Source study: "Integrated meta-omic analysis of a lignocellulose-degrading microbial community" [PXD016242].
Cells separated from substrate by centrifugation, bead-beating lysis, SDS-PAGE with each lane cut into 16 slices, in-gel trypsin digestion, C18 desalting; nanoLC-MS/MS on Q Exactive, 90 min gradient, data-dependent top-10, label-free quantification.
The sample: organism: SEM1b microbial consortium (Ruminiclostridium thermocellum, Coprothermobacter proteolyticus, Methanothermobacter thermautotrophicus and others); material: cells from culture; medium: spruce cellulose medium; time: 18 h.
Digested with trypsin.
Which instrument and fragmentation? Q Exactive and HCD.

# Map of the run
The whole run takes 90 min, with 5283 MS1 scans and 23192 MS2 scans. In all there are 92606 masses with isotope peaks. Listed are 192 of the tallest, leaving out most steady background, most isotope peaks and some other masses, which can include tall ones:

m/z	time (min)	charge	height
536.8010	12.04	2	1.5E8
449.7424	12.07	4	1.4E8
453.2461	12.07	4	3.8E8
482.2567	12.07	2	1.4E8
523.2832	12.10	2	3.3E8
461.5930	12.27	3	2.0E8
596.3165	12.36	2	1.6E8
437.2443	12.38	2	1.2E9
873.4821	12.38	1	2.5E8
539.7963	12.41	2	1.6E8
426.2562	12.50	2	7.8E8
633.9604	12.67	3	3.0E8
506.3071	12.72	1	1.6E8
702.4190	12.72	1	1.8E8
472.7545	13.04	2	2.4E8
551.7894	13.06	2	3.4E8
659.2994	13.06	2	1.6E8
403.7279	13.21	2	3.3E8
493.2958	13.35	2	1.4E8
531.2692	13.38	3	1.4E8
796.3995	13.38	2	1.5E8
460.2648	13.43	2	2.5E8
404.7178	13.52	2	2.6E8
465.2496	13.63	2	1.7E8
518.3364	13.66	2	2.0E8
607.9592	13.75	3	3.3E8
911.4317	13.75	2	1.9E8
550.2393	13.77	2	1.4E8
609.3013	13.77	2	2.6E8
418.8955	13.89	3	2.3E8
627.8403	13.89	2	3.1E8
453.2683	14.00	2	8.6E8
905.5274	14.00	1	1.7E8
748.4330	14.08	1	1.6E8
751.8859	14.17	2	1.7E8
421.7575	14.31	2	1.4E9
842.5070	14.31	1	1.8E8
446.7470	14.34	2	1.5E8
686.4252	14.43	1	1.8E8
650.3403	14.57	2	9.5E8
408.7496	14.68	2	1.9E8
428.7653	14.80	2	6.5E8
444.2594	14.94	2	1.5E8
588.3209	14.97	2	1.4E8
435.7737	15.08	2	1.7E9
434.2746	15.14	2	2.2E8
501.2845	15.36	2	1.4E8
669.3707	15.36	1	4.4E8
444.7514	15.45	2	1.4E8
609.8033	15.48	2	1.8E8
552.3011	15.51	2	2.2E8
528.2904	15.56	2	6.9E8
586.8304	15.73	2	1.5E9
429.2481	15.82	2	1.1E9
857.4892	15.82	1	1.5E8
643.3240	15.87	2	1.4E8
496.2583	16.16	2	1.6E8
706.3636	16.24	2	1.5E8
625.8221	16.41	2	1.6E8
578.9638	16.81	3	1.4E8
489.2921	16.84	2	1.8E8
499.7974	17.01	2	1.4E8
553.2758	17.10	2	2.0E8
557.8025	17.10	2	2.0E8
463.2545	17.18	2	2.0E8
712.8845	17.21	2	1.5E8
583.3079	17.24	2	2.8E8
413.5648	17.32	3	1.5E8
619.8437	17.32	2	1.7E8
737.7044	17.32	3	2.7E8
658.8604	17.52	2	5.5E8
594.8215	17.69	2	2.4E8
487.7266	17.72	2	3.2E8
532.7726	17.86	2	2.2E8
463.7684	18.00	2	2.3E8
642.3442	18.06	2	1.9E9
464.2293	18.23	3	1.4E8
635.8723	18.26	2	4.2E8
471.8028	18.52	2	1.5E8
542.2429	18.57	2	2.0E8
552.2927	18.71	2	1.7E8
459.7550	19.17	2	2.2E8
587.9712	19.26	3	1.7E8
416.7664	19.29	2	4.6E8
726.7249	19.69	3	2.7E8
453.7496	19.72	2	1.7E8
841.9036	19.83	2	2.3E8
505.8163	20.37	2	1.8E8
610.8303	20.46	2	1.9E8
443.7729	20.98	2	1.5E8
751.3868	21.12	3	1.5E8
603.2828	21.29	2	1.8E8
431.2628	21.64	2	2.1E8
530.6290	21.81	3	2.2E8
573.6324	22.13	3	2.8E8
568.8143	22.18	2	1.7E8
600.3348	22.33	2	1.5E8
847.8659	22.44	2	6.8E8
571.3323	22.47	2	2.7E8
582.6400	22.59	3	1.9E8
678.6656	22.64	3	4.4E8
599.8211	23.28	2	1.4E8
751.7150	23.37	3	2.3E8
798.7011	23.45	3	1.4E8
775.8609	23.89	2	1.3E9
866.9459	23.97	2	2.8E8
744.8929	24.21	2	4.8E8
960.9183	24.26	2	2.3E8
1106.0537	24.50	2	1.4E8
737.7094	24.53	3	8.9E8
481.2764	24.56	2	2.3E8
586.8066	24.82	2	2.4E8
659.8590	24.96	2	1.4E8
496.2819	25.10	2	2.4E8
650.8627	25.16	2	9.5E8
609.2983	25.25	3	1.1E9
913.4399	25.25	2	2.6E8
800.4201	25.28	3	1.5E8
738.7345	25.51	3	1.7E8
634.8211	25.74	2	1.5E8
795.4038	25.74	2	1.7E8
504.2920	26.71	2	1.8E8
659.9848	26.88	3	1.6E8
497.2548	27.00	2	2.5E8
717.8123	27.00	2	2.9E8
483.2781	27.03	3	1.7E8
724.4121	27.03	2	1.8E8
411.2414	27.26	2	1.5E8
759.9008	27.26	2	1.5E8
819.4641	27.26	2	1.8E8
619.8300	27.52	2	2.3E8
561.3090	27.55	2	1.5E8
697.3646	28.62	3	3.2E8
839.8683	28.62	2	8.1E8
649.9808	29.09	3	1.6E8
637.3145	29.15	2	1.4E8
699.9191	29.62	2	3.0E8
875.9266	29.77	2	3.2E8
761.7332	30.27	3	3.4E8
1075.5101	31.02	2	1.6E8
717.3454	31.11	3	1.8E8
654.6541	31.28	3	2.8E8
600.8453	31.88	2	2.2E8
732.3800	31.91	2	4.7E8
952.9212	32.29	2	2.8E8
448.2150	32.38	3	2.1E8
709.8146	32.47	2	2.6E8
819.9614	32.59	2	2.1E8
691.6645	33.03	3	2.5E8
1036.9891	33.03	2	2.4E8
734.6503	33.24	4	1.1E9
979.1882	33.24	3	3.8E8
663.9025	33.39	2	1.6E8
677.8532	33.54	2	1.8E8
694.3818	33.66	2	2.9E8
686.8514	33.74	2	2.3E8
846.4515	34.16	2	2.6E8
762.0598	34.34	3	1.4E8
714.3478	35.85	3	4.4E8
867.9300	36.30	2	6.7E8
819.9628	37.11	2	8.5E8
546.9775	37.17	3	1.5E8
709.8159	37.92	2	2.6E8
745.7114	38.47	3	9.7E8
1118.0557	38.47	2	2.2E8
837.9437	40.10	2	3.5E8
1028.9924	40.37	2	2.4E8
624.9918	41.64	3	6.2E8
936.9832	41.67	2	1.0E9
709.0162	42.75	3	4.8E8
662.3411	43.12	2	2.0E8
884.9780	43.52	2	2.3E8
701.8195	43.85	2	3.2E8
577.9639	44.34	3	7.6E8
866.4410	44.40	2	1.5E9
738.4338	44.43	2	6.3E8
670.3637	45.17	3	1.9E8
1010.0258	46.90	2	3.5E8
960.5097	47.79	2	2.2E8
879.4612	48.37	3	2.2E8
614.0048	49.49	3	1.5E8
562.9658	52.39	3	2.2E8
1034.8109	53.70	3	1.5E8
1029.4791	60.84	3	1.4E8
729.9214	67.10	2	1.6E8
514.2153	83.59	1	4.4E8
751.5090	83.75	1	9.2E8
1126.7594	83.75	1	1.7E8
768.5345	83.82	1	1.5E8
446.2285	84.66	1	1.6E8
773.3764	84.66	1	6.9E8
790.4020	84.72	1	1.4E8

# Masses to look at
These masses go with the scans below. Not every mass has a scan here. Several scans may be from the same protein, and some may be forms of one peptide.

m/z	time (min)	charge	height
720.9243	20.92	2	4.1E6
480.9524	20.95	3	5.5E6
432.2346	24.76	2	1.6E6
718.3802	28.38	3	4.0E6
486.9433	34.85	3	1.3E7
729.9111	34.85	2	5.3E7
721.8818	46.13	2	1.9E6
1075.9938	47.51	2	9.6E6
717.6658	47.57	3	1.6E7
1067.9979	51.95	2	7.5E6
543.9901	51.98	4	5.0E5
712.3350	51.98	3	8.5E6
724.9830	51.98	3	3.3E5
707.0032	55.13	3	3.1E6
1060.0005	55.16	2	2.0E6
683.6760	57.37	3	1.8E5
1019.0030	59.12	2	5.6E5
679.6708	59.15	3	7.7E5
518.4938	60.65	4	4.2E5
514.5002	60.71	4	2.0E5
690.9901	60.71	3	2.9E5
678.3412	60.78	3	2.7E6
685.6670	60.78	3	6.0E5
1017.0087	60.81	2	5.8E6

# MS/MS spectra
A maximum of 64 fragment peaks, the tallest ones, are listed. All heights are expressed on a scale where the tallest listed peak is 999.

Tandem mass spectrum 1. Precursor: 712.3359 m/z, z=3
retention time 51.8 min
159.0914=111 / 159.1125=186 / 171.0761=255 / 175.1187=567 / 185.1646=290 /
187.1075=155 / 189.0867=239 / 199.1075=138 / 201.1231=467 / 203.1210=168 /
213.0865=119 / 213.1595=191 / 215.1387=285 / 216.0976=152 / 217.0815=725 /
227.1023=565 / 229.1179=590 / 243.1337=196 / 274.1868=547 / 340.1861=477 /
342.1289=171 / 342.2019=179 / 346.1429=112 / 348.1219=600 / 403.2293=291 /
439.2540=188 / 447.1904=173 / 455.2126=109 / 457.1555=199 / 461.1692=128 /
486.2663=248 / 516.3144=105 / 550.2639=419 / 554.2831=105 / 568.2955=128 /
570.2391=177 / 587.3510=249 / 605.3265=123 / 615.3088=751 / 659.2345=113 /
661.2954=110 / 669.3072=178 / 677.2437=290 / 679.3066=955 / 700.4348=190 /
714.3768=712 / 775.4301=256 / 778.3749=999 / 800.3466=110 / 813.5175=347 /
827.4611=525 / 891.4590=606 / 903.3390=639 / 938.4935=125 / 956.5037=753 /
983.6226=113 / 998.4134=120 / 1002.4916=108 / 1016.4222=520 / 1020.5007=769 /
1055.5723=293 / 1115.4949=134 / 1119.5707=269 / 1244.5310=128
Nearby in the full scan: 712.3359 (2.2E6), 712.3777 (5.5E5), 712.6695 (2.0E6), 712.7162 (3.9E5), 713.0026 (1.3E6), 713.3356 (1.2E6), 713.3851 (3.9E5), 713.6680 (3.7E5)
Best hit: TDMVDDPELVELVEM[Oxidation]EVR - almost certain
Source protein: Elongation factor Tu (tuf, B5Y989, Coprothermobacter proteolyticus)
Fragment annotation:
y1	175.1187
int(LV-28)	185.1646
a2	189.0867
int(PE-28)	199.1075
int(VE-28)	201.1231
int(DP)	213.0865
int(LV)	213.1595
int(EL-28)	215.1387
b2	217.0815
int(PE)	227.1023
int(VE)	229.1179
int(EL)	243.1337
y2	274.1868
int(PEL)	340.1861
int(DPE)	342.1289
int(ELV)	342.2019
int(DMV)	346.1429
b3	348.1219
y3	403.2293
int(PELV)	439.2540
b4	447.1904
int(DPEL)	455.2126
int(DDPE)	457.1555
int(DMVD)	461.1692
y4-64	486.2663
y4	550.2639
int(PELVE)	568.2955
y5-64	615.3088
b6-18	659.2345
y5-18	661.2954
b6	677.2437
y5	679.3066
y6-64	714.3768
y6	778.3749
y7-64	827.4611
y7	891.4590
b8	903.3390
y8-64	956.5037
b9-18	998.4134
y8-18	1002.4916
b9	1016.4222
y8	1020.5007
y9-64	1055.5723
b10	1115.4949
y9	1119.5707
b11	1244.5310

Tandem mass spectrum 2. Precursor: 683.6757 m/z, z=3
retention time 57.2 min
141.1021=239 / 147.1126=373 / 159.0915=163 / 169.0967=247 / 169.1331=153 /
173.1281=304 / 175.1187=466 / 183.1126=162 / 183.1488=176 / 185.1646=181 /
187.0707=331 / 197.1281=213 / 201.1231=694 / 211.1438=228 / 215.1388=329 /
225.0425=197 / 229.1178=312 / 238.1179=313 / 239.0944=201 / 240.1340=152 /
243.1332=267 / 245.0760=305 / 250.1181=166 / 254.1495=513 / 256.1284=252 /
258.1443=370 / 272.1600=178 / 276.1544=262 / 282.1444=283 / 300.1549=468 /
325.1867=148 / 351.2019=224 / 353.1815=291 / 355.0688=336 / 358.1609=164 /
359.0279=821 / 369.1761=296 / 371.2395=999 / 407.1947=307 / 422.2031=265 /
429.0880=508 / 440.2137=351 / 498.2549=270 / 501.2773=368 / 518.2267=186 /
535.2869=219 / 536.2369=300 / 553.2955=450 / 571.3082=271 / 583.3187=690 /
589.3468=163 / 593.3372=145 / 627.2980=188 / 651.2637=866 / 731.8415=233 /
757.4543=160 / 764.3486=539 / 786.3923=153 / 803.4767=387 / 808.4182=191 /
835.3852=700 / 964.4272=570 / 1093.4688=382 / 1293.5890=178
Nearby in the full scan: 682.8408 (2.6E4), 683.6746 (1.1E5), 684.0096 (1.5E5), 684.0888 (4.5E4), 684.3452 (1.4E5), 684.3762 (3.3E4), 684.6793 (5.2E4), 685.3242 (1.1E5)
Best hit: IWELIDAM[Oxidation]DSYIPDPVR - less likely; else IW[Oxidation]ELIDAMDSYIPDPVR - less likely
Source protein: Elongation factor Tu (tuf, B5Y989, Coprothermobacter proteolyticus), if the peptide is right
Fragment annotation for the first candidate:
imm(W)	159.0915
y1	175.1187
y3	371.2395
y5	583.3187

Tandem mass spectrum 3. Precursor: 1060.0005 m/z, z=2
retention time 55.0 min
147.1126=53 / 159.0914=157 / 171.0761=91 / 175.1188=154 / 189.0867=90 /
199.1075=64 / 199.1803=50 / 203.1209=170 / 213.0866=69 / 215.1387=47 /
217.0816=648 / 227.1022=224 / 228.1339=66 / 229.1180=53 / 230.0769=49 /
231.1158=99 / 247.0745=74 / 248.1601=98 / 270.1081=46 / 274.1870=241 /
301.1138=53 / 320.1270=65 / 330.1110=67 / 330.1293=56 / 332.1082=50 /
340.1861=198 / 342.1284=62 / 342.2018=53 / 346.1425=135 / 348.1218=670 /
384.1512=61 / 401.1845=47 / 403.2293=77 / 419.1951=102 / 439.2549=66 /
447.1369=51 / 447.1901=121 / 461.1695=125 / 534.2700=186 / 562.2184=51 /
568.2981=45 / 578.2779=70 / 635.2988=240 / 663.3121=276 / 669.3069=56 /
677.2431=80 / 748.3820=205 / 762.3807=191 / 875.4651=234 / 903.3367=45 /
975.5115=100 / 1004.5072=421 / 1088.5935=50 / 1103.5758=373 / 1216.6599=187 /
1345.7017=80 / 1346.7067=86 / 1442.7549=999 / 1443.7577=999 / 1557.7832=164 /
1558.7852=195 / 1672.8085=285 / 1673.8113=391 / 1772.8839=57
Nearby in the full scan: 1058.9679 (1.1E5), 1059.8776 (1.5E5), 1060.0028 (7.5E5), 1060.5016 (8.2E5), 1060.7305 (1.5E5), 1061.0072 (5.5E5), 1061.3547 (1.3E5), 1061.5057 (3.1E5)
Relative to scan 1, the neutral mass is about 16.00 Da lighter. The peaks in common include scan 1's b2, b3, b4, b6, b8, y1, y2 and y3. Moved by the same mass: that scan's y4 to 534.2700, y5 to 663.3121, y6 to 762.3807, y7 to 875.4651, y8 to 1004.5072.
Best hit: TDMVDDPELVELVEMEVR - almost certain
Source protein: Elongation factor Tu (tuf, B5Y989, Coprothermobacter proteolyticus)
Fragment annotation:
y1	175.1188
a2	189.0867
int(PE-28)	199.1075
int(MV-28)	203.1209
int(DP)	213.0866
b2	217.0816
int(PE)	227.1022
int(VE)	229.1180
int(MV)	231.1158
int(DM)	247.0745
y2	274.1870
a3	320.1270
b3-18	330.1110
int(VDD)	330.1293
int(PEL)	340.1861
int(DPE)	342.1284
int(ELV)	342.2018
int(DMV)	346.1425
b3	348.1218
y3	403.2293
a4	419.1951
int(PELV)	439.2549
b4	447.1901
int(DMVD)	461.1695
y4	534.2700
b5	562.2184
int(PELVE)	568.2981
y5	663.3121
b6	677.2431
y6	762.3807
y7	875.4651
b8	903.3367
y8	1004.5072
y9	1103.5758
y10	1216.6599
y11	1345.7017
y11 13C	1346.7067
y12	1442.7549
y12 13C	1443.7577
y13	1557.7832
y13 13C	1558.7852
y14	1672.8085
y14 13C	1673.8113

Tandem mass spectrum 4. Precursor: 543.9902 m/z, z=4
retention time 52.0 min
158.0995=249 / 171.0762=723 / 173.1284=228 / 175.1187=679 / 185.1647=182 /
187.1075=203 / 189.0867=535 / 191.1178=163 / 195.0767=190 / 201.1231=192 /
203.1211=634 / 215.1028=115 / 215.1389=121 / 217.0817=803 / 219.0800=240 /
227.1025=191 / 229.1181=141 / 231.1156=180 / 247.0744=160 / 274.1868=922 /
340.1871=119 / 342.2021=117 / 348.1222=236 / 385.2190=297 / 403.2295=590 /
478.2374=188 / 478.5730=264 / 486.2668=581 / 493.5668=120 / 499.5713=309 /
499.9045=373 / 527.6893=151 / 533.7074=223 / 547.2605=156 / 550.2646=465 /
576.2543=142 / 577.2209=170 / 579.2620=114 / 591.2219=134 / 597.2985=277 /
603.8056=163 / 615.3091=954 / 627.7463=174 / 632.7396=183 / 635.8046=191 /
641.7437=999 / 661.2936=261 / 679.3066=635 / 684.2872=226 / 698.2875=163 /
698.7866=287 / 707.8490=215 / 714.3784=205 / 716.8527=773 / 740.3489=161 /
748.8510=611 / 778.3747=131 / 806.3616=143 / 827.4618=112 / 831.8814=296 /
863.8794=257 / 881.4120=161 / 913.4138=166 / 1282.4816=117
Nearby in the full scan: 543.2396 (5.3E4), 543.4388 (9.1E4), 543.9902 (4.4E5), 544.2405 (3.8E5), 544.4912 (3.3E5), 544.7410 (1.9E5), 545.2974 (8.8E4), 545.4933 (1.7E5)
Against scan 1, the neutral mass is about 37.95 Da heavier. The peaks in common include that scan's b2, b3, y1, y2, y3, y4, y5 and y6. Shifted by that mass: that scan's b11 to 1282.4816.
Best hit: TDMVDDPELVELVEM[Oxidation]EVR with a calcium ion in place of two protons (+37.947 Da) (unlocalised) - highly likely
Source protein: Elongation factor Tu (tuf, B5Y989, Coprothermobacter proteolyticus)
Fragment annotation:
y1	175.1187
a2	189.0867
b2	217.0817
y2	274.1868
int(PEL)	340.1871
int(ELV)	342.2021
b3	348.1222
y3-18	385.2190
y3	403.2295
y4-64	486.2668
y9-64^2	547.2605
y4	550.2646
y9^2	579.2620
y10-64^2	603.8056
y5-64	615.3091
y10^2	635.8046
y5-18	661.2936
y5	679.3066
y6-64	714.3784
y12-64^2	716.8527
y12^2	748.8510
y6	778.3747
y13^2	806.3616
y7-64	827.4618
y14-64^2	831.8814
y14^2	863.8794
y15-64^2	881.4120
y15^2	913.4138
b11	1282.4816

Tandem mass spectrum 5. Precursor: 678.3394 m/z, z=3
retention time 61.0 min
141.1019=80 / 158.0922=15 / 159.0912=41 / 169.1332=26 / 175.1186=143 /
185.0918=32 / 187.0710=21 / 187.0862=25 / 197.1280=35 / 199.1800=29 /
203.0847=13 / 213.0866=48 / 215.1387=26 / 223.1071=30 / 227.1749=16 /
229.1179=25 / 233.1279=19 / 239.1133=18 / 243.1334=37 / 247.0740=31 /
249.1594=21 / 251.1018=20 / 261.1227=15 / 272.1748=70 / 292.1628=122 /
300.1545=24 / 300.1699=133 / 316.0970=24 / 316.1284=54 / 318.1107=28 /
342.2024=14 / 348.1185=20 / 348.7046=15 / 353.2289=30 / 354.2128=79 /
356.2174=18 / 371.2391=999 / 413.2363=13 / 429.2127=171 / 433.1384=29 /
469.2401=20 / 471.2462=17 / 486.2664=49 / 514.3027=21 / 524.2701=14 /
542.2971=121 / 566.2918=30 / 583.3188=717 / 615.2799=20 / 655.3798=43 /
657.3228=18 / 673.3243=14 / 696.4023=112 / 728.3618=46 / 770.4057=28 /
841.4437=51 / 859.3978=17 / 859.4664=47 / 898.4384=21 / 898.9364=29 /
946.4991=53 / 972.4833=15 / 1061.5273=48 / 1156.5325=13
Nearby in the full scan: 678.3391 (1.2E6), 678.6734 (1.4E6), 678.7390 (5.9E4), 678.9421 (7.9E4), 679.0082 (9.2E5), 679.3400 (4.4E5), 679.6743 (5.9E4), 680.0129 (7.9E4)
Best hit: IWELIDAMDSYIPDPVR - almost certain
Source protein: Elongation factor Tu (tuf, B5Y989, Coprothermobacter proteolyticus)
Fragment annotation:
y1-17	158.0922
imm(W)	159.0912
int(PV-28)	169.1332
y1	175.1186
int(PD-28)	185.0918
int(DA)	187.0710
int(PV)	197.1280
int(LI-28)	199.1800
int(AM)	203.0847
int(PD)	213.0866
int(EL-28)	215.1387
int(SY-28)	223.1071
int(LI)	227.1749
int(ID)	229.1179
int(EL)	243.1334
int(MD)	247.0740
int(SY)	251.1018
a2	272.1748
y5^2	292.1628
int(IDA)	300.1545
b2	300.1699
int(WE)	316.1284
int(DAM)	318.1107
int(LID)	342.2024
y6^2	348.7046
y3-18	353.2289
y3-17	354.2128
int(ELI)	356.2174
y3	371.2391
int(LIDA)	413.2363
b3	429.2127
int(DAMD)	433.1384
y4-17	469.2401
int(ELID)	471.2462
y4	486.2664
a4	514.3027
b4	542.2971
y5-17	566.2918
y5	583.3188
b5	655.3798
y6	696.4023
b6	770.4057
b7	841.4437
y7	859.4664
y8	946.4991
b8	972.4833
y9	1061.5273
b10-18	1156.5325

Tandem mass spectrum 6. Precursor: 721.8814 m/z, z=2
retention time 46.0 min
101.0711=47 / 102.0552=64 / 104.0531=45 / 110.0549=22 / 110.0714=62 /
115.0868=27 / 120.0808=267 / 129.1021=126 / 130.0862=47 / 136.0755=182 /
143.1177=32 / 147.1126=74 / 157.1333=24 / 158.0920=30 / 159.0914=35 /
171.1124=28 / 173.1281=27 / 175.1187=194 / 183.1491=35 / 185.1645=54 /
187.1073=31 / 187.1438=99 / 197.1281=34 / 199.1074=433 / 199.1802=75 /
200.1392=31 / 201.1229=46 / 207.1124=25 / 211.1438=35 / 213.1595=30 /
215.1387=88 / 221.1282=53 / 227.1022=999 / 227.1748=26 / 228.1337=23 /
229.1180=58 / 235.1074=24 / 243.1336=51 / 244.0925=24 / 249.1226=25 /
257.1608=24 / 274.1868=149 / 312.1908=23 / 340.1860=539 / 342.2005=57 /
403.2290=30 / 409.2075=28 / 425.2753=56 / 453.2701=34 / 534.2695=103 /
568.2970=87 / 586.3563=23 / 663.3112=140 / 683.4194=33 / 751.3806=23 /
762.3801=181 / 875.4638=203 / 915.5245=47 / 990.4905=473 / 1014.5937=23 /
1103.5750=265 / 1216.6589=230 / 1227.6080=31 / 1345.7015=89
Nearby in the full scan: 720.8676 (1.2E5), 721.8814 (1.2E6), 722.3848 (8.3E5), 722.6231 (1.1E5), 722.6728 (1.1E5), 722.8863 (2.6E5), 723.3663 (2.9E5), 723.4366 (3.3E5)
Relative to scan 3, this peptide measures about 676.24 Da lighter. Shared peaks include scan 3's y3, y4, y5, y6, y7, y9, y10 and y11. Shifted by that mass: scan 3's b8 to 227.1022 (b2 here).
Best hit: PELVELVEMEVR - almost certain
Source protein: Elongation factor Tu (tuf, B5Y989, Coprothermobacter proteolyticus)
Fragment annotation:
imm(E)	102.0552
imm(M)	104.0531
y1-17	158.0920
y1	175.1187
int(LV-28)	185.1645
a2	199.1074
int(VE-28)	201.1229
int(LV)	213.1595
int(EL-28)	215.1387
b2	227.1022
int(VE)	229.1180
int(EL)	243.1336
y2-17	257.1608
y2	274.1868
a3	312.1908
b3	340.1860
int(ELV)	342.2005
y3	403.2290
y4	534.2695
b5	568.2970
y5	663.3112
y6	762.3801
y7	875.4638
y9	1103.5750
y10	1216.6589
y11	1345.7015

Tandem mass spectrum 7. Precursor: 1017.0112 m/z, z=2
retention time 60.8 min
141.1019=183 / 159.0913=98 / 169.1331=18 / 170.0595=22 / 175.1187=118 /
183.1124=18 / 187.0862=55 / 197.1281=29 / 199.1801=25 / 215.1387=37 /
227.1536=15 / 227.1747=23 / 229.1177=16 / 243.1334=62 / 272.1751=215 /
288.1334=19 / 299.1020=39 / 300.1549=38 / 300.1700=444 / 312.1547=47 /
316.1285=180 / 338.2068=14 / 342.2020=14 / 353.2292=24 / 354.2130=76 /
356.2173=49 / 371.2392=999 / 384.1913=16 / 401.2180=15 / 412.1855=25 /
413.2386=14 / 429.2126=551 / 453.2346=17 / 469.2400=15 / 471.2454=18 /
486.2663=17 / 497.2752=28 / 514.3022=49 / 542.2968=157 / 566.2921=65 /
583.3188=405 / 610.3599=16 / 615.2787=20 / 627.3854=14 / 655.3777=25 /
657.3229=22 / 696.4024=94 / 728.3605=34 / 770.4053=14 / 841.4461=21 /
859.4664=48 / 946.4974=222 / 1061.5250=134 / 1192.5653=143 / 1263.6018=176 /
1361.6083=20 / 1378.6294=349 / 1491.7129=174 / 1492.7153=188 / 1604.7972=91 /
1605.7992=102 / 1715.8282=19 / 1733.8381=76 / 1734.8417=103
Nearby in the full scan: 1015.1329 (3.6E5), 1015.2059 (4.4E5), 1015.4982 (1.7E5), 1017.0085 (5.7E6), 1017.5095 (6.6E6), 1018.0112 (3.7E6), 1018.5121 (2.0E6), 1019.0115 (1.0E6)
Same neutral mass as scan 5, at another charge and at about the same time. The peaks in common include scan 5's y1, y3, y4, y5, y6, y7, y8 and y9.
Best hit: IWELIDAMDSYIPDPVR - almost certain
Source protein: Elongation factor Tu (tuf, B5Y989, Coprothermobacter proteolyticus)
Fragment annotation:
imm(W)	159.0913
int(PV-28)	169.1331
y1	175.1187
int(PV)	197.1281
int(LI-28)	199.1801
int(EL-28)	215.1387
int(LI)	227.1747
int(ID)	229.1177
int(EL)	243.1334
a2	272.1751
int(WE-28)	288.1334
int(IDA)	300.1549
b2	300.1700
int(DPV)	312.1547
int(WE)	316.1285
int(ELI-18)	338.2068
int(LID)	342.2020
y3-18	353.2292
y3-17	354.2130
int(ELI)	356.2173
y3	371.2392
a3	401.2180
int(LIDA)	413.2386
b3	429.2126
y4-17	469.2400
int(ELID)	471.2454
y4	486.2663
a4	514.3022
b4	542.2968
y5-17	566.2921
y5	583.3188
a5	627.3854
b5	655.3777
y6	696.4024
b6	770.4053
b7	841.4461
y7	859.4664
y8	946.4974
y9	1061.5250
y10	1192.5653
y11	1263.6018
y12-17	1361.6083
y12	1378.6294
y13	1491.7129
y13 13C	1492.7153
y14	1604.7972
y14 13C	1605.7992
y15-18	1715.8282
y15	1733.8381
y15 13C	1734.8417

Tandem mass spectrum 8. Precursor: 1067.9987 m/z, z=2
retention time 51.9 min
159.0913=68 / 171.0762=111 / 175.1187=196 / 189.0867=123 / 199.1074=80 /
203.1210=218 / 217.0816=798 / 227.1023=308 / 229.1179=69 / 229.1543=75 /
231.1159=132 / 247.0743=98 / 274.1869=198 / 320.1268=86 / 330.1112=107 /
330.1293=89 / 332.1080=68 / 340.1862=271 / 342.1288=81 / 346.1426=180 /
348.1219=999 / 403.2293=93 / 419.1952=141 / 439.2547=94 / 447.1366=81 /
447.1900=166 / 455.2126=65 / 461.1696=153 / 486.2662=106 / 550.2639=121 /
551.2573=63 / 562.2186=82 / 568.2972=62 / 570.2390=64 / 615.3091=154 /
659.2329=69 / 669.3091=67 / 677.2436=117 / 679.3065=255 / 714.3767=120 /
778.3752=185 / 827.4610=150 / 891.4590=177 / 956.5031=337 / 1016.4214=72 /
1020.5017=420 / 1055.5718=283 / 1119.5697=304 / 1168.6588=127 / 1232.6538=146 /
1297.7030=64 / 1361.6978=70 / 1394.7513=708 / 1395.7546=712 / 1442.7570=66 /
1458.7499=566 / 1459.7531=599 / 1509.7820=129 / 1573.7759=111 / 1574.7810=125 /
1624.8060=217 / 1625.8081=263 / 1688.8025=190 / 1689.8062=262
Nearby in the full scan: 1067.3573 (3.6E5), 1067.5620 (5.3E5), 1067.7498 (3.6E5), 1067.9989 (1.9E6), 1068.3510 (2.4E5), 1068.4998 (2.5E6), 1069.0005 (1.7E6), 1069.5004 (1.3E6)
The same neutral mass as scan 1, at another charge and at about the same time. The peaks in common include that scan's y2, y3, y4, y5, y6, y7, y8 and y9.
Best hit: TDMVDDPELVELVEM[Oxidation]EVR - almost certain
Source protein: Elongation factor Tu (tuf, B5Y989, Coprothermobacter proteolyticus)
Fragment annotation:
y1	175.1187
a2	189.0867
int(PE-28)	199.1074
int(MV-28)	203.1210
b2	217.0816
int(PE)	227.1023
int(VE)	229.1179
int(MV)	231.1159
int(DM)	247.0743
y2	274.1869
a3	320.1268
b3-18	330.1112
int(VDD)	330.1293
int(PEL)	340.1862
int(DPE)	342.1288
int(DMV)	346.1426
b3	348.1219
y3	403.2293
a4	419.1952
int(PELV)	439.2547
b4	447.1900
int(DPEL)	455.2126
int(DMVD)	461.1696
y4-64	486.2662
y4	550.2639
b5	562.2186
int(PELVE)	568.2972
y5-64	615.3091
b6-18	659.2329
b6	677.2436
y5	679.3065
y6-64	714.3767
y6	778.3752
y7-64	827.4610
y7	891.4590
y8-64	956.5031
b9	1016.4214
y8	1020.5017
y9-64	1055.5718
y9	1119.5697
y10-64	1168.6588
y10	1232.6538
y11-64	1297.7030
y11	1361.6978
y12-64	1394.7513
y12-64 13C	1395.7546
y12	1458.7499
y12 13C	1459.7531
y13-64	1509.7820
y13	1573.7759
y13 13C	1574.7810
y14-64	1624.8060
y14-64 13C	1625.8081
y14	1688.8025
y14 13C	1689.8062

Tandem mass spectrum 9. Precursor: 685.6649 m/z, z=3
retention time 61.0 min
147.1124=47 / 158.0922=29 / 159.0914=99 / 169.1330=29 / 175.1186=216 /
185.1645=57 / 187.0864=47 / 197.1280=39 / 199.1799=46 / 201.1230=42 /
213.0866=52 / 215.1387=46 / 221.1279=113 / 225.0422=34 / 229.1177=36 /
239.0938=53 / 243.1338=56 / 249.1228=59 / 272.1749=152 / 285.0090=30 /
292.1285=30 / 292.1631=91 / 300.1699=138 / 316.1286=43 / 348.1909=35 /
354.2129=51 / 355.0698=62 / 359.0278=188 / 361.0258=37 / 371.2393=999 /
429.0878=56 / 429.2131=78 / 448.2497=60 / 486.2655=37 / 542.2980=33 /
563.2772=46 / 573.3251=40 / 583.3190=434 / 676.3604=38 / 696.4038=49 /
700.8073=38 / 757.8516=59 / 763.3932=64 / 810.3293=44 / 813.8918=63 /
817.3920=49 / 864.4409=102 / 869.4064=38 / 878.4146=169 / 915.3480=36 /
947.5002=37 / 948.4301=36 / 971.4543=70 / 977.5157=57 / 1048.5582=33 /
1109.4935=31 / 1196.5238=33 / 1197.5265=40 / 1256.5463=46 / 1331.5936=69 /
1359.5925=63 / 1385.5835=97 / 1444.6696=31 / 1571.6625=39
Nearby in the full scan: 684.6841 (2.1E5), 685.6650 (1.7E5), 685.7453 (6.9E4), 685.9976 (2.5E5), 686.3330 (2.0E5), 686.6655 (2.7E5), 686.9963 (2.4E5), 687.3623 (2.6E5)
Relative to scan 7, this peptide measures about 21.97 Da heavier. Shared peaks include that scan's b2, b3, b4, y1, y3, y4, y5 and y6.
Best hit: IWELIDAMDSYIPDPVR + a sodium ion in place of a proton (+21.982 Da) (site open) - highly likely
Source protein: Elongation factor Tu (tuf, B5Y989, Coprothermobacter proteolyticus)
Fragment annotation:
y1-17	158.0922
imm(W)	159.0914
int(PV-28)	169.1330
y1	175.1186
int(PV)	197.1280
int(PD)	213.0866
int(EL-28)	215.1387
int(EL)	243.1338
a2	272.1749
y5^2	292.1631
b2	300.1699
int(WE)	316.1286
y3-17	354.2129
y3	371.2393
b3	429.2131
y4	486.2655
b4	542.2980
y5	583.3190
y6	696.4038
y12^2	700.8073
y14^2	813.8918
y15-18^2	869.4064
y15^2	878.4146
y16^2	971.4543
b9	1109.4935
b10	1196.5238
b10 13C	1197.5265
a11	1331.5936
b11	1359.5925

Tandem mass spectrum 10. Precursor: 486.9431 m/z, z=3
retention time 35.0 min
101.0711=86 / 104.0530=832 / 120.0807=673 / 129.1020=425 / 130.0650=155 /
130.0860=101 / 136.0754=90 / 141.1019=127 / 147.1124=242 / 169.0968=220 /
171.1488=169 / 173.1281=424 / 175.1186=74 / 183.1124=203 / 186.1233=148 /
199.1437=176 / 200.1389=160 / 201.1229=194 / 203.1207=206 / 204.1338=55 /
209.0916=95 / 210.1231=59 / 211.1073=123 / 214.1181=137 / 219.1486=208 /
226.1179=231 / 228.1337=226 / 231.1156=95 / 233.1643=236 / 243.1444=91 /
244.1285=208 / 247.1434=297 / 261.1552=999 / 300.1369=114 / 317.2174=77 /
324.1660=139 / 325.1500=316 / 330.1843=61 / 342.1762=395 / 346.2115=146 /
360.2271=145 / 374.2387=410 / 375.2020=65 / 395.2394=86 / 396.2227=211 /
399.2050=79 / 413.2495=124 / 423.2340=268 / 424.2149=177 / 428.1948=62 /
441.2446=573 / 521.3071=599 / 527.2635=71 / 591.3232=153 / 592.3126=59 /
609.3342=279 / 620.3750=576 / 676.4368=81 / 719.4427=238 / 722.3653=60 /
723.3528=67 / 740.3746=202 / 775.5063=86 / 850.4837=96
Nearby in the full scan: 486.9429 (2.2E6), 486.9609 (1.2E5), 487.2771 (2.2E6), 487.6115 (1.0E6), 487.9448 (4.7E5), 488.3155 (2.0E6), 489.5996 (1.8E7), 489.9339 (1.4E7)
Best hit: QVNVPAMVVFINK - almost certain
Source protein: Elongation factor Tu (tuf, B5Y989, Coprothermobacter proteolyticus)
Fragment annotation:
a1	101.0711
imm(M)	104.0530
imm(F)	120.0807
y1-18	129.1020
y1-17	130.0860
int(PA-28)	141.1019
y1	147.1124
int(PA)	169.0968
int(VV-28)	171.1488
int(VN-28)	186.1233
int(VV)	199.1437
a2	200.1389
int(MV-28)	203.1207
b2-18	210.1231
b2-17	211.1073
int(VN)	214.1181
int(VF-28)	219.1486
b2	228.1337
int(MV)	231.1156
y2-18	243.1444
y2-17	244.1285
int(VF)	247.1434
y2	261.1552
int(PAM)	300.1369
b3-18	324.1660
b3-17	325.1500
int(MVV)	330.1843
b3	342.1762
int(VVF)	346.2115
y6^2	360.2271
y3	374.2387
int(FIN)	375.2020
int(VPAM)	399.2050
a4	413.2495
b4-18	423.2340
b4-17	424.2149
b4	441.2446
y4	521.3071
b6-18	591.3232
b6-17	592.3126
b6	609.3342
y5	620.3750
y6	719.4427
b7-18	722.3653
b7-17	723.3528
b7	740.3746
y7	850.4837

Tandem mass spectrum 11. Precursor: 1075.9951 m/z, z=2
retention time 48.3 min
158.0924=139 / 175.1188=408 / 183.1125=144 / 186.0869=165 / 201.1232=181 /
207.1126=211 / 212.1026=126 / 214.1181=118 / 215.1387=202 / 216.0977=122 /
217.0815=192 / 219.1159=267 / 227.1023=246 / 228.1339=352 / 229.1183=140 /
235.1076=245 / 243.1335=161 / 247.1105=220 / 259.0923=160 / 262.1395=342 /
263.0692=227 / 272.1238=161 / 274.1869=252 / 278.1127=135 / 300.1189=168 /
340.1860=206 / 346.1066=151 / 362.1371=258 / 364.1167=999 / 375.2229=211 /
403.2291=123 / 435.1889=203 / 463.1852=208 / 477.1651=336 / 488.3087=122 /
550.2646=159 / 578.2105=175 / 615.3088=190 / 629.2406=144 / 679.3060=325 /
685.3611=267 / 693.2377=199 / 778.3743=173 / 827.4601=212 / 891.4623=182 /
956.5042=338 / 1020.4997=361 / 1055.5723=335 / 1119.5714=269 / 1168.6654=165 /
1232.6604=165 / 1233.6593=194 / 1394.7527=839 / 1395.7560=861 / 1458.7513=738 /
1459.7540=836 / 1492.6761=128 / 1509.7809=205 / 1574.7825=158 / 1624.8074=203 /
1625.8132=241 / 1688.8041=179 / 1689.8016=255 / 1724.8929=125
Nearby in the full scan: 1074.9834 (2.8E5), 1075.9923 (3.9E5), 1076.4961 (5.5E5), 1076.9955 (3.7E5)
Relative to scan 1, the neutral mass is about 15.99 Da heavier. The peaks in common include scan 1's y2, y3, y4, y5, y6, y7, y8 and y9. Moved by the same mass: that scan's b3 to 364.1167, b4 to 463.1852, b6 to 693.2377.
Best hit: TDM[Oxidation]VDDPELVELVEM[Oxidation]EVR - almost certain
Source protein: Elongation factor Tu (tuf, B5Y989, Coprothermobacter proteolyticus)
Fragment annotation:
y1-17	158.0924
y1	175.1188
b2	217.0815
y2	274.1869
b3-64	300.1189
int(PEL)	340.1860
b3-18	346.1066
int(DM[Oxidation]V)	362.1371
b3	364.1167
y3	403.2291
a4	435.1889
b4	463.1852
int(DM[Oxidation]VD)	477.1651
y4	550.2646
b5	578.2105
y5-64	615.3088
b6-64	629.2406
y5	679.3060
b6	693.2377
y6	778.3743
y7-64	827.4601
y7	891.4623
y8-64	956.5042
y8	1020.4997
y9-64	1055.5723
y9	1119.5714
y10	1232.6604
y10 13C	1233.6593
y12-64	1394.7527
y12-64 13C	1395.7560
y12	1458.7513
y12 13C	1459.7540
y13-64	1509.7809
y14-64	1624.8074
y14-64 13C	1625.8132
y14	1688.8041
y14 13C	1689.8016

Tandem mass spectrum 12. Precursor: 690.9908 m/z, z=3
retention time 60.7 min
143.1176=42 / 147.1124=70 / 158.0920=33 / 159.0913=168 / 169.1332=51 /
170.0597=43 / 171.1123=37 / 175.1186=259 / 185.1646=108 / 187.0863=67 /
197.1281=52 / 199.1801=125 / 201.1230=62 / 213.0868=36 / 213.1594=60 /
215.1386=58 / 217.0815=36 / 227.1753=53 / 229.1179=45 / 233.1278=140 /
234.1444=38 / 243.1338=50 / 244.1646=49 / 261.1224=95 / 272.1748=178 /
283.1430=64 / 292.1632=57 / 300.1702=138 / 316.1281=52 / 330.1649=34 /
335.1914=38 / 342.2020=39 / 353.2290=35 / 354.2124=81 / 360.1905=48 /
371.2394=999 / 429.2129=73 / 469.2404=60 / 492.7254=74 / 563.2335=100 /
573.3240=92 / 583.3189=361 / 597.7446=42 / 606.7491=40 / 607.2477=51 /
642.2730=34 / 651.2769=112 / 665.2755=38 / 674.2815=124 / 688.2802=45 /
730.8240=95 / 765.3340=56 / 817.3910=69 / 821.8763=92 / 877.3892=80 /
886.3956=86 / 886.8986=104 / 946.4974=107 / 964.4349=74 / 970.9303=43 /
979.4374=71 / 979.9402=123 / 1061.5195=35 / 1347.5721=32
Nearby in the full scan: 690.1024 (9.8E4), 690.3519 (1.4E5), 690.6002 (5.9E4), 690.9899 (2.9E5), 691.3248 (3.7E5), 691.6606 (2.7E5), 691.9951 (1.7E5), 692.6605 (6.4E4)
Against scan 7, this peptide measures about 37.94 Da heavier. The peaks in common include that scan's b2, b3, y1, y3, y5 and y8.
Best hit: IWELIDAMDSYIPDPVR with a potassium ion in place of a proton (+37.956 Da); the site is not settled - highly likely
Source protein: Elongation factor Tu (tuf, B5Y989, Coprothermobacter proteolyticus)
Fragment annotation:
y1-17	158.0920
imm(W)	159.0913
int(PV-28)	169.1332
y1	175.1186
int(PV)	197.1281
int(LI-28)	199.1801
int(ID-28)	201.1230
int(PD)	213.0868
int(EL-28)	215.1386
int(LI)	227.1753
int(ID)	229.1179
int(EL)	243.1338
a2	272.1748
y5^2	292.1632
b2	300.1702
int(WE)	316.1281
int(LID)	342.2020
y3-18	353.2290
y3-17	354.2124
y3	371.2394
b3	429.2129
y4-17	469.2404
y5	583.3189
y10-17^2	607.2477
y11-18^2	642.2730
y11^2	651.2769
y13^2	765.3340
y14^2	821.8763
y15-18^2	877.3892
y15^2	886.3956
y15^2 13C	886.8986
y8	946.4974
y16-17^2	970.9303
y16^2	979.4374
y16^2 13C	979.9402

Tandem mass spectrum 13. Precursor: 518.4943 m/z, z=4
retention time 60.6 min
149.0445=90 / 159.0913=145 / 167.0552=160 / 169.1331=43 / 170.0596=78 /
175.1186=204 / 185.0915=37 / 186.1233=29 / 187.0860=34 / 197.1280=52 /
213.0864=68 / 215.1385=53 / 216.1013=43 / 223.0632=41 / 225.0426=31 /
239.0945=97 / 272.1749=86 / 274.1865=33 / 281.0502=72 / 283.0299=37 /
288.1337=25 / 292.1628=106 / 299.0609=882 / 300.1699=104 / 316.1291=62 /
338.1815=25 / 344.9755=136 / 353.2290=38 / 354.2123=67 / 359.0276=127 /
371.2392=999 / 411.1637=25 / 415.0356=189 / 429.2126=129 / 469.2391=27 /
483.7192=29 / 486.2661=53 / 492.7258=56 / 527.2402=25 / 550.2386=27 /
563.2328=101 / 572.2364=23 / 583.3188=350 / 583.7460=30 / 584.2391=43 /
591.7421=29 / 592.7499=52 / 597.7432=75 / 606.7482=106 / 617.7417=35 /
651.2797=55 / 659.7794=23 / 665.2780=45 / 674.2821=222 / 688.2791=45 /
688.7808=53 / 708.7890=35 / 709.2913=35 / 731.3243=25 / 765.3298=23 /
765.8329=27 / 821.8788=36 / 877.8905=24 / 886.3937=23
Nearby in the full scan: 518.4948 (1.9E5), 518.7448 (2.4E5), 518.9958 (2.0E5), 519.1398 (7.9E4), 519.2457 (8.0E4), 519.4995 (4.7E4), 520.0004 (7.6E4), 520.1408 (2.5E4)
Against scan 7, this peptide measures about 37.94 Da heavier. Shared peaks include scan 7's b2, b3, y1, y3, y4 and y5.
Best hit: IWELIDAMDSYIPDPVR with a calcium ion in place of two protons (+37.947 Da) (unlocalised) - highly likely
Source protein: Elongation factor Tu (tuf, B5Y989, Coprothermobacter proteolyticus)
Fragment annotation:
imm(W)	159.0913
int(PV-28)	169.1331
y1	175.1186
int(PD-28)	185.0915
y3^2	186.1233
int(PV)	197.1280
int(PD)	213.0864
a2	272.1749
y2	274.1865
int(WE-28)	288.1337
y5^2	292.1628
b2	300.1699
int(WE)	316.1291
y3-18	353.2290
y3-17	354.2123
y3	371.2392
b3	429.2126
y4-17	469.2391
y4	486.2661
y9^2	550.2386
y5	583.3188
y10-18^2	606.7482
y11^2	651.2797
y12^2	708.7890
y12^2 13C	709.2913
y13^2	765.3298
y13^2 13C	765.8329
y14^2	821.8788
y15-17^2	877.8905
y15^2	886.3937

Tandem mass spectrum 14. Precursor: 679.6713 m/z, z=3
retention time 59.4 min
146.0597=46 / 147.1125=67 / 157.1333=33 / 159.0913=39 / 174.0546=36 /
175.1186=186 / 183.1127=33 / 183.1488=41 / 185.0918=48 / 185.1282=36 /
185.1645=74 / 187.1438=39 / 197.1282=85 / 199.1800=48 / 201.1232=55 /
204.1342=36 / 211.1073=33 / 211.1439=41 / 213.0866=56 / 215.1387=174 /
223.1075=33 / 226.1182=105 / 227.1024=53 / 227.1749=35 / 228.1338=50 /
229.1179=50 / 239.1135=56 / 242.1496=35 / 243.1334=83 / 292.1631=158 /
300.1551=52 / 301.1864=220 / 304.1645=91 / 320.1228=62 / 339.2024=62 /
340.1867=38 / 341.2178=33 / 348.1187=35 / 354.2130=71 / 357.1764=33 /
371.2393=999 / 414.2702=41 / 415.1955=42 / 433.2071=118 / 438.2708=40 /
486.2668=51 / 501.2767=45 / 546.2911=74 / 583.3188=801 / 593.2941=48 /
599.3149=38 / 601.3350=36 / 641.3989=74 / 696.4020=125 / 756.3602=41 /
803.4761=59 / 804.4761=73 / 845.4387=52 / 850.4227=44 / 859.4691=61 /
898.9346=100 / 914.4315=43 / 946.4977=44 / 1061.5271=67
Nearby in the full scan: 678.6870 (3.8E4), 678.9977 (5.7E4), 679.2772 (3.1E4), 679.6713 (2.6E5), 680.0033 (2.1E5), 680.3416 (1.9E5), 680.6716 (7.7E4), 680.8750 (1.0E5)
Relative to scan 7, the neutral mass is about 3.98 Da heavier. Shared peaks include that scan's y1, y3, y4, y5, y6, y7, y8 and y9. Shifted by that mass: that scan's b3 to 433.2071, b4 to 546.2911, b7 to 845.4387.
Best hit: IW[Trp->Kynurenin]ELIDAMDSYIPDPVR - highly likely
Source protein: Elongation factor Tu (tuf, B5Y989, Coprothermobacter proteolyticus)
Fragment annotation:
imm(W)	159.0913
y1	175.1186
int(IP-28)	183.1488
int(PD-28)	185.0918
int(PV)	197.1282
int(LI-28)	199.1800
int(ID-28)	201.1232
int(IP)	211.1439
int(PD)	213.0866
int(EL-28)	215.1387
int(LI)	227.1749
int(ID)	229.1179
int(EL)	243.1334
y5^2	292.1631
int(IDA)	300.1551
b2	304.1645
int(W[Trp->Kynurenin]E)	320.1228
y3-17	354.2130
y3	371.2393
b3-18	415.1955
b3	433.2071
y4	486.2668
b4	546.2911
y5	583.3188
y6	696.4020
b7	845.4387
y7	859.4691
y8	946.4977
y9	1061.5271

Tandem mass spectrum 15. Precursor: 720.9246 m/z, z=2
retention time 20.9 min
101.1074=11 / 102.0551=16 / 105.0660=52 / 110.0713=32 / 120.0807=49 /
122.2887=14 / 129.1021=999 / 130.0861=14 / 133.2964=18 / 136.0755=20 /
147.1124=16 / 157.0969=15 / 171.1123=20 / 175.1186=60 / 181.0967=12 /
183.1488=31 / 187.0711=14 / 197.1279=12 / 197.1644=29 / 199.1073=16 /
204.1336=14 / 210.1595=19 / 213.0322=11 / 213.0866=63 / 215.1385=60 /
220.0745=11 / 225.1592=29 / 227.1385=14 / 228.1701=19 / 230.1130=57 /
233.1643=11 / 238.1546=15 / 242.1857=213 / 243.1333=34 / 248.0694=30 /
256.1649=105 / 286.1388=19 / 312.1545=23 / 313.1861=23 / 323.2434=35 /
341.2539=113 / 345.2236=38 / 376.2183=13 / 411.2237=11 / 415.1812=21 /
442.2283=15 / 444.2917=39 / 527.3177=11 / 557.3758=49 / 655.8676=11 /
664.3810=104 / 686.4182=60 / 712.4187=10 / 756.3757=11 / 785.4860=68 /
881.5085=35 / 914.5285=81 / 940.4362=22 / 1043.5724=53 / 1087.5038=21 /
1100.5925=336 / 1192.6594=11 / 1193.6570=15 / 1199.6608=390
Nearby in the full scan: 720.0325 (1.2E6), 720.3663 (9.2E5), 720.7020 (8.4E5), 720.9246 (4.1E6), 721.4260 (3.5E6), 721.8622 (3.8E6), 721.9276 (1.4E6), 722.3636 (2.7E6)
Best hit: LKVGEEVEIVGLR - almost certain
Source protein: Elongation factor Tu (tuf, B5Y989, Coprothermobacter proteolyticus)
Fragment annotation:
imm(K)	101.1074
imm(E)	102.0551
int(VG-28)	129.1021
int(VG)	157.0969
int(GL)	171.1123
y1	175.1186
int(GE)	187.0711
int(EI-28)	215.1385
b2-17	225.1592
int(KV)	228.1701
b2	242.1857
int(EI)	243.1333
int(VGE)	286.1388
b3-18	323.2434
b3	341.2539
y3	345.2236
int(VGEE)	415.1812
y4	444.2917
b5	527.3177
y5	557.3758
y12-17^2	655.8676
y12^2	664.3810
y6	686.4182
y7	785.4860
y8	914.5285
y9	1043.5724
y10	1100.5925
y11	1199.6608

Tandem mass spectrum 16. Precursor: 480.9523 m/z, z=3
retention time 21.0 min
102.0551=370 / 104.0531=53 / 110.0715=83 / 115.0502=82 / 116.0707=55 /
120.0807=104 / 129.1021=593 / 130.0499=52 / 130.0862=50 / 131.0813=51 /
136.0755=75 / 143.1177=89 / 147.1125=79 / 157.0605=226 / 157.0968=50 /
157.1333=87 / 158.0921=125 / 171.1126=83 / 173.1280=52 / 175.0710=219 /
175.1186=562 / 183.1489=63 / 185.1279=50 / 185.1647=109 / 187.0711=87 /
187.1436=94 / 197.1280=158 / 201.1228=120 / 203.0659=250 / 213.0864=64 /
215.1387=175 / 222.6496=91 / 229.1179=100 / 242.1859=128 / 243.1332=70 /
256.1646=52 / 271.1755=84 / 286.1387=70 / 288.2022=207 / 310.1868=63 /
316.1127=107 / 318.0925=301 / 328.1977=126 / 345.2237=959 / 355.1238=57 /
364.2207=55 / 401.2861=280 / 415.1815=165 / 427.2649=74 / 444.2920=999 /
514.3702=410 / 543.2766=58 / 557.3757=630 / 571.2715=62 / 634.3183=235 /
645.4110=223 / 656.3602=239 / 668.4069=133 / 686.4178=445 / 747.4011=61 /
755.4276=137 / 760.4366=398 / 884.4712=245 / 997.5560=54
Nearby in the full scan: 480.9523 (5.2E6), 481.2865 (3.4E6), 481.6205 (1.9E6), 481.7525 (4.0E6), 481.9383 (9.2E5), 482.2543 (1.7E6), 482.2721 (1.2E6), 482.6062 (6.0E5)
The same neutral mass as scan 15, at another charge and at about the same time. Recurring here: that scan's b2, y1, y3, y4, y5 and y6.
Best hit: LKVGEEVEIVGLR - almost certain
Source protein: Elongation factor Tu (tuf, B5Y989, Coprothermobacter proteolyticus)
Fragment annotation:
imm(E)	102.0551
int(VG-28)	129.1021
int(GL-28)	143.1177
int(VG)	157.0968
y1-17	158.0921
int(GL)	171.1126
y1	175.1186
int(GE)	187.0711
int(EV-28)	201.1228
int(EI-28)	215.1387
y4^2	222.6496
int(EV)	229.1179
b2	242.1859
int(EI)	243.1332
y2-17	271.1755
int(VGE)	286.1387
y2	288.2022
int(GEE)	316.1127
y3-17	328.1977
y3	345.2237
int(VGEE)	415.1815
y4-17	427.2649
y4	444.2920
y5	557.3757
b6	656.3602
y6-18	668.4069
y6	686.4178
b7	755.4276
b8	884.4712
b9	997.5560

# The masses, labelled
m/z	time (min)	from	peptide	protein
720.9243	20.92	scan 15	LKVGEEVEIVGLR	tuf
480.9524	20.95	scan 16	LKVGEEVEIVGLR	tuf
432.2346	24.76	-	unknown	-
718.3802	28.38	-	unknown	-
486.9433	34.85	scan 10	QVNVPAMVVFINK	tuf
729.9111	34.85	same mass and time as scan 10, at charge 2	QVNVPAMVVFINK	tuf
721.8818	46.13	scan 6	PELVELVEMEVR	tuf
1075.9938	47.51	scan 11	TDM[Oxidation]VDDPELVELVEM[Oxidation]EVR	tuf
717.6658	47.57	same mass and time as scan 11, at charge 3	TDM[Oxidation]VDDPELVELVEM[Oxidation]EVR	tuf
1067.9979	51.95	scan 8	TDMVDDPELVELVEM[Oxidation]EVR	tuf
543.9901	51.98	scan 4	TDMVDDPELVELVEM[Oxidation]EVR, carrying a calcium ion in place of two protons (+37.947 Da) at an undetermined site	tuf
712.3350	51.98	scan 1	TDMVDDPELVELVEM[Oxidation]EVR	tuf
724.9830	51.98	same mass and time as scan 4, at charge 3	TDMVDDPELVELVEM[Oxidation]EVR plus a calcium ion in place of two protons (+37.947 Da), site not determined	tuf
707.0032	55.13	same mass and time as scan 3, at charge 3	TDMVDDPELVELVEMEVR	tuf
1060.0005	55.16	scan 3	TDMVDDPELVELVEMEVR	tuf
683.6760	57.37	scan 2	IWELIDAM[Oxidation]DSYIPDPVR (only a guess)	tuf, if the peptide is right
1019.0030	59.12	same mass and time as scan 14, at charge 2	IW[Trp->Kynurenin]ELIDAMDSYIPDPVR	tuf
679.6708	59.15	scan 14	IW[Trp->Kynurenin]ELIDAMDSYIPDPVR	tuf
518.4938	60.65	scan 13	IWELIDAMDSYIPDPVR and a calcium ion in place of two protons (+37.947 Da), position not fixed by the fragments	tuf
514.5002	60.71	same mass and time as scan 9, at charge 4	IWELIDAMDSYIPDPVR and a sodium ion in place of a proton (+21.982 Da), position not fixed by the fragments	tuf
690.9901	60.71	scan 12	IWELIDAMDSYIPDPVR plus a potassium ion in place of a proton (+37.956 Da), site not determined	tuf
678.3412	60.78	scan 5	IWELIDAMDSYIPDPVR	tuf
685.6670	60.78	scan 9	IWELIDAMDSYIPDPVR, carrying a sodium ion in place of a proton (+21.982 Da) at an undetermined site	tuf
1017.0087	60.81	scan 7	IWELIDAMDSYIPDPVR	tuf

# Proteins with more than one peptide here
- Scans 1, 3, 4, 5, 6, 7, 8, 9, 10, 11, 12, 13, 14, 15 and 16: 5 peptides of Elongation factor Tu (tuf, B5Y989, Coprothermobacter proteolyticus). These scans cover residues 125-155, 199-215 and 247-259 of its 405 residues. Scan 2 may belong here too.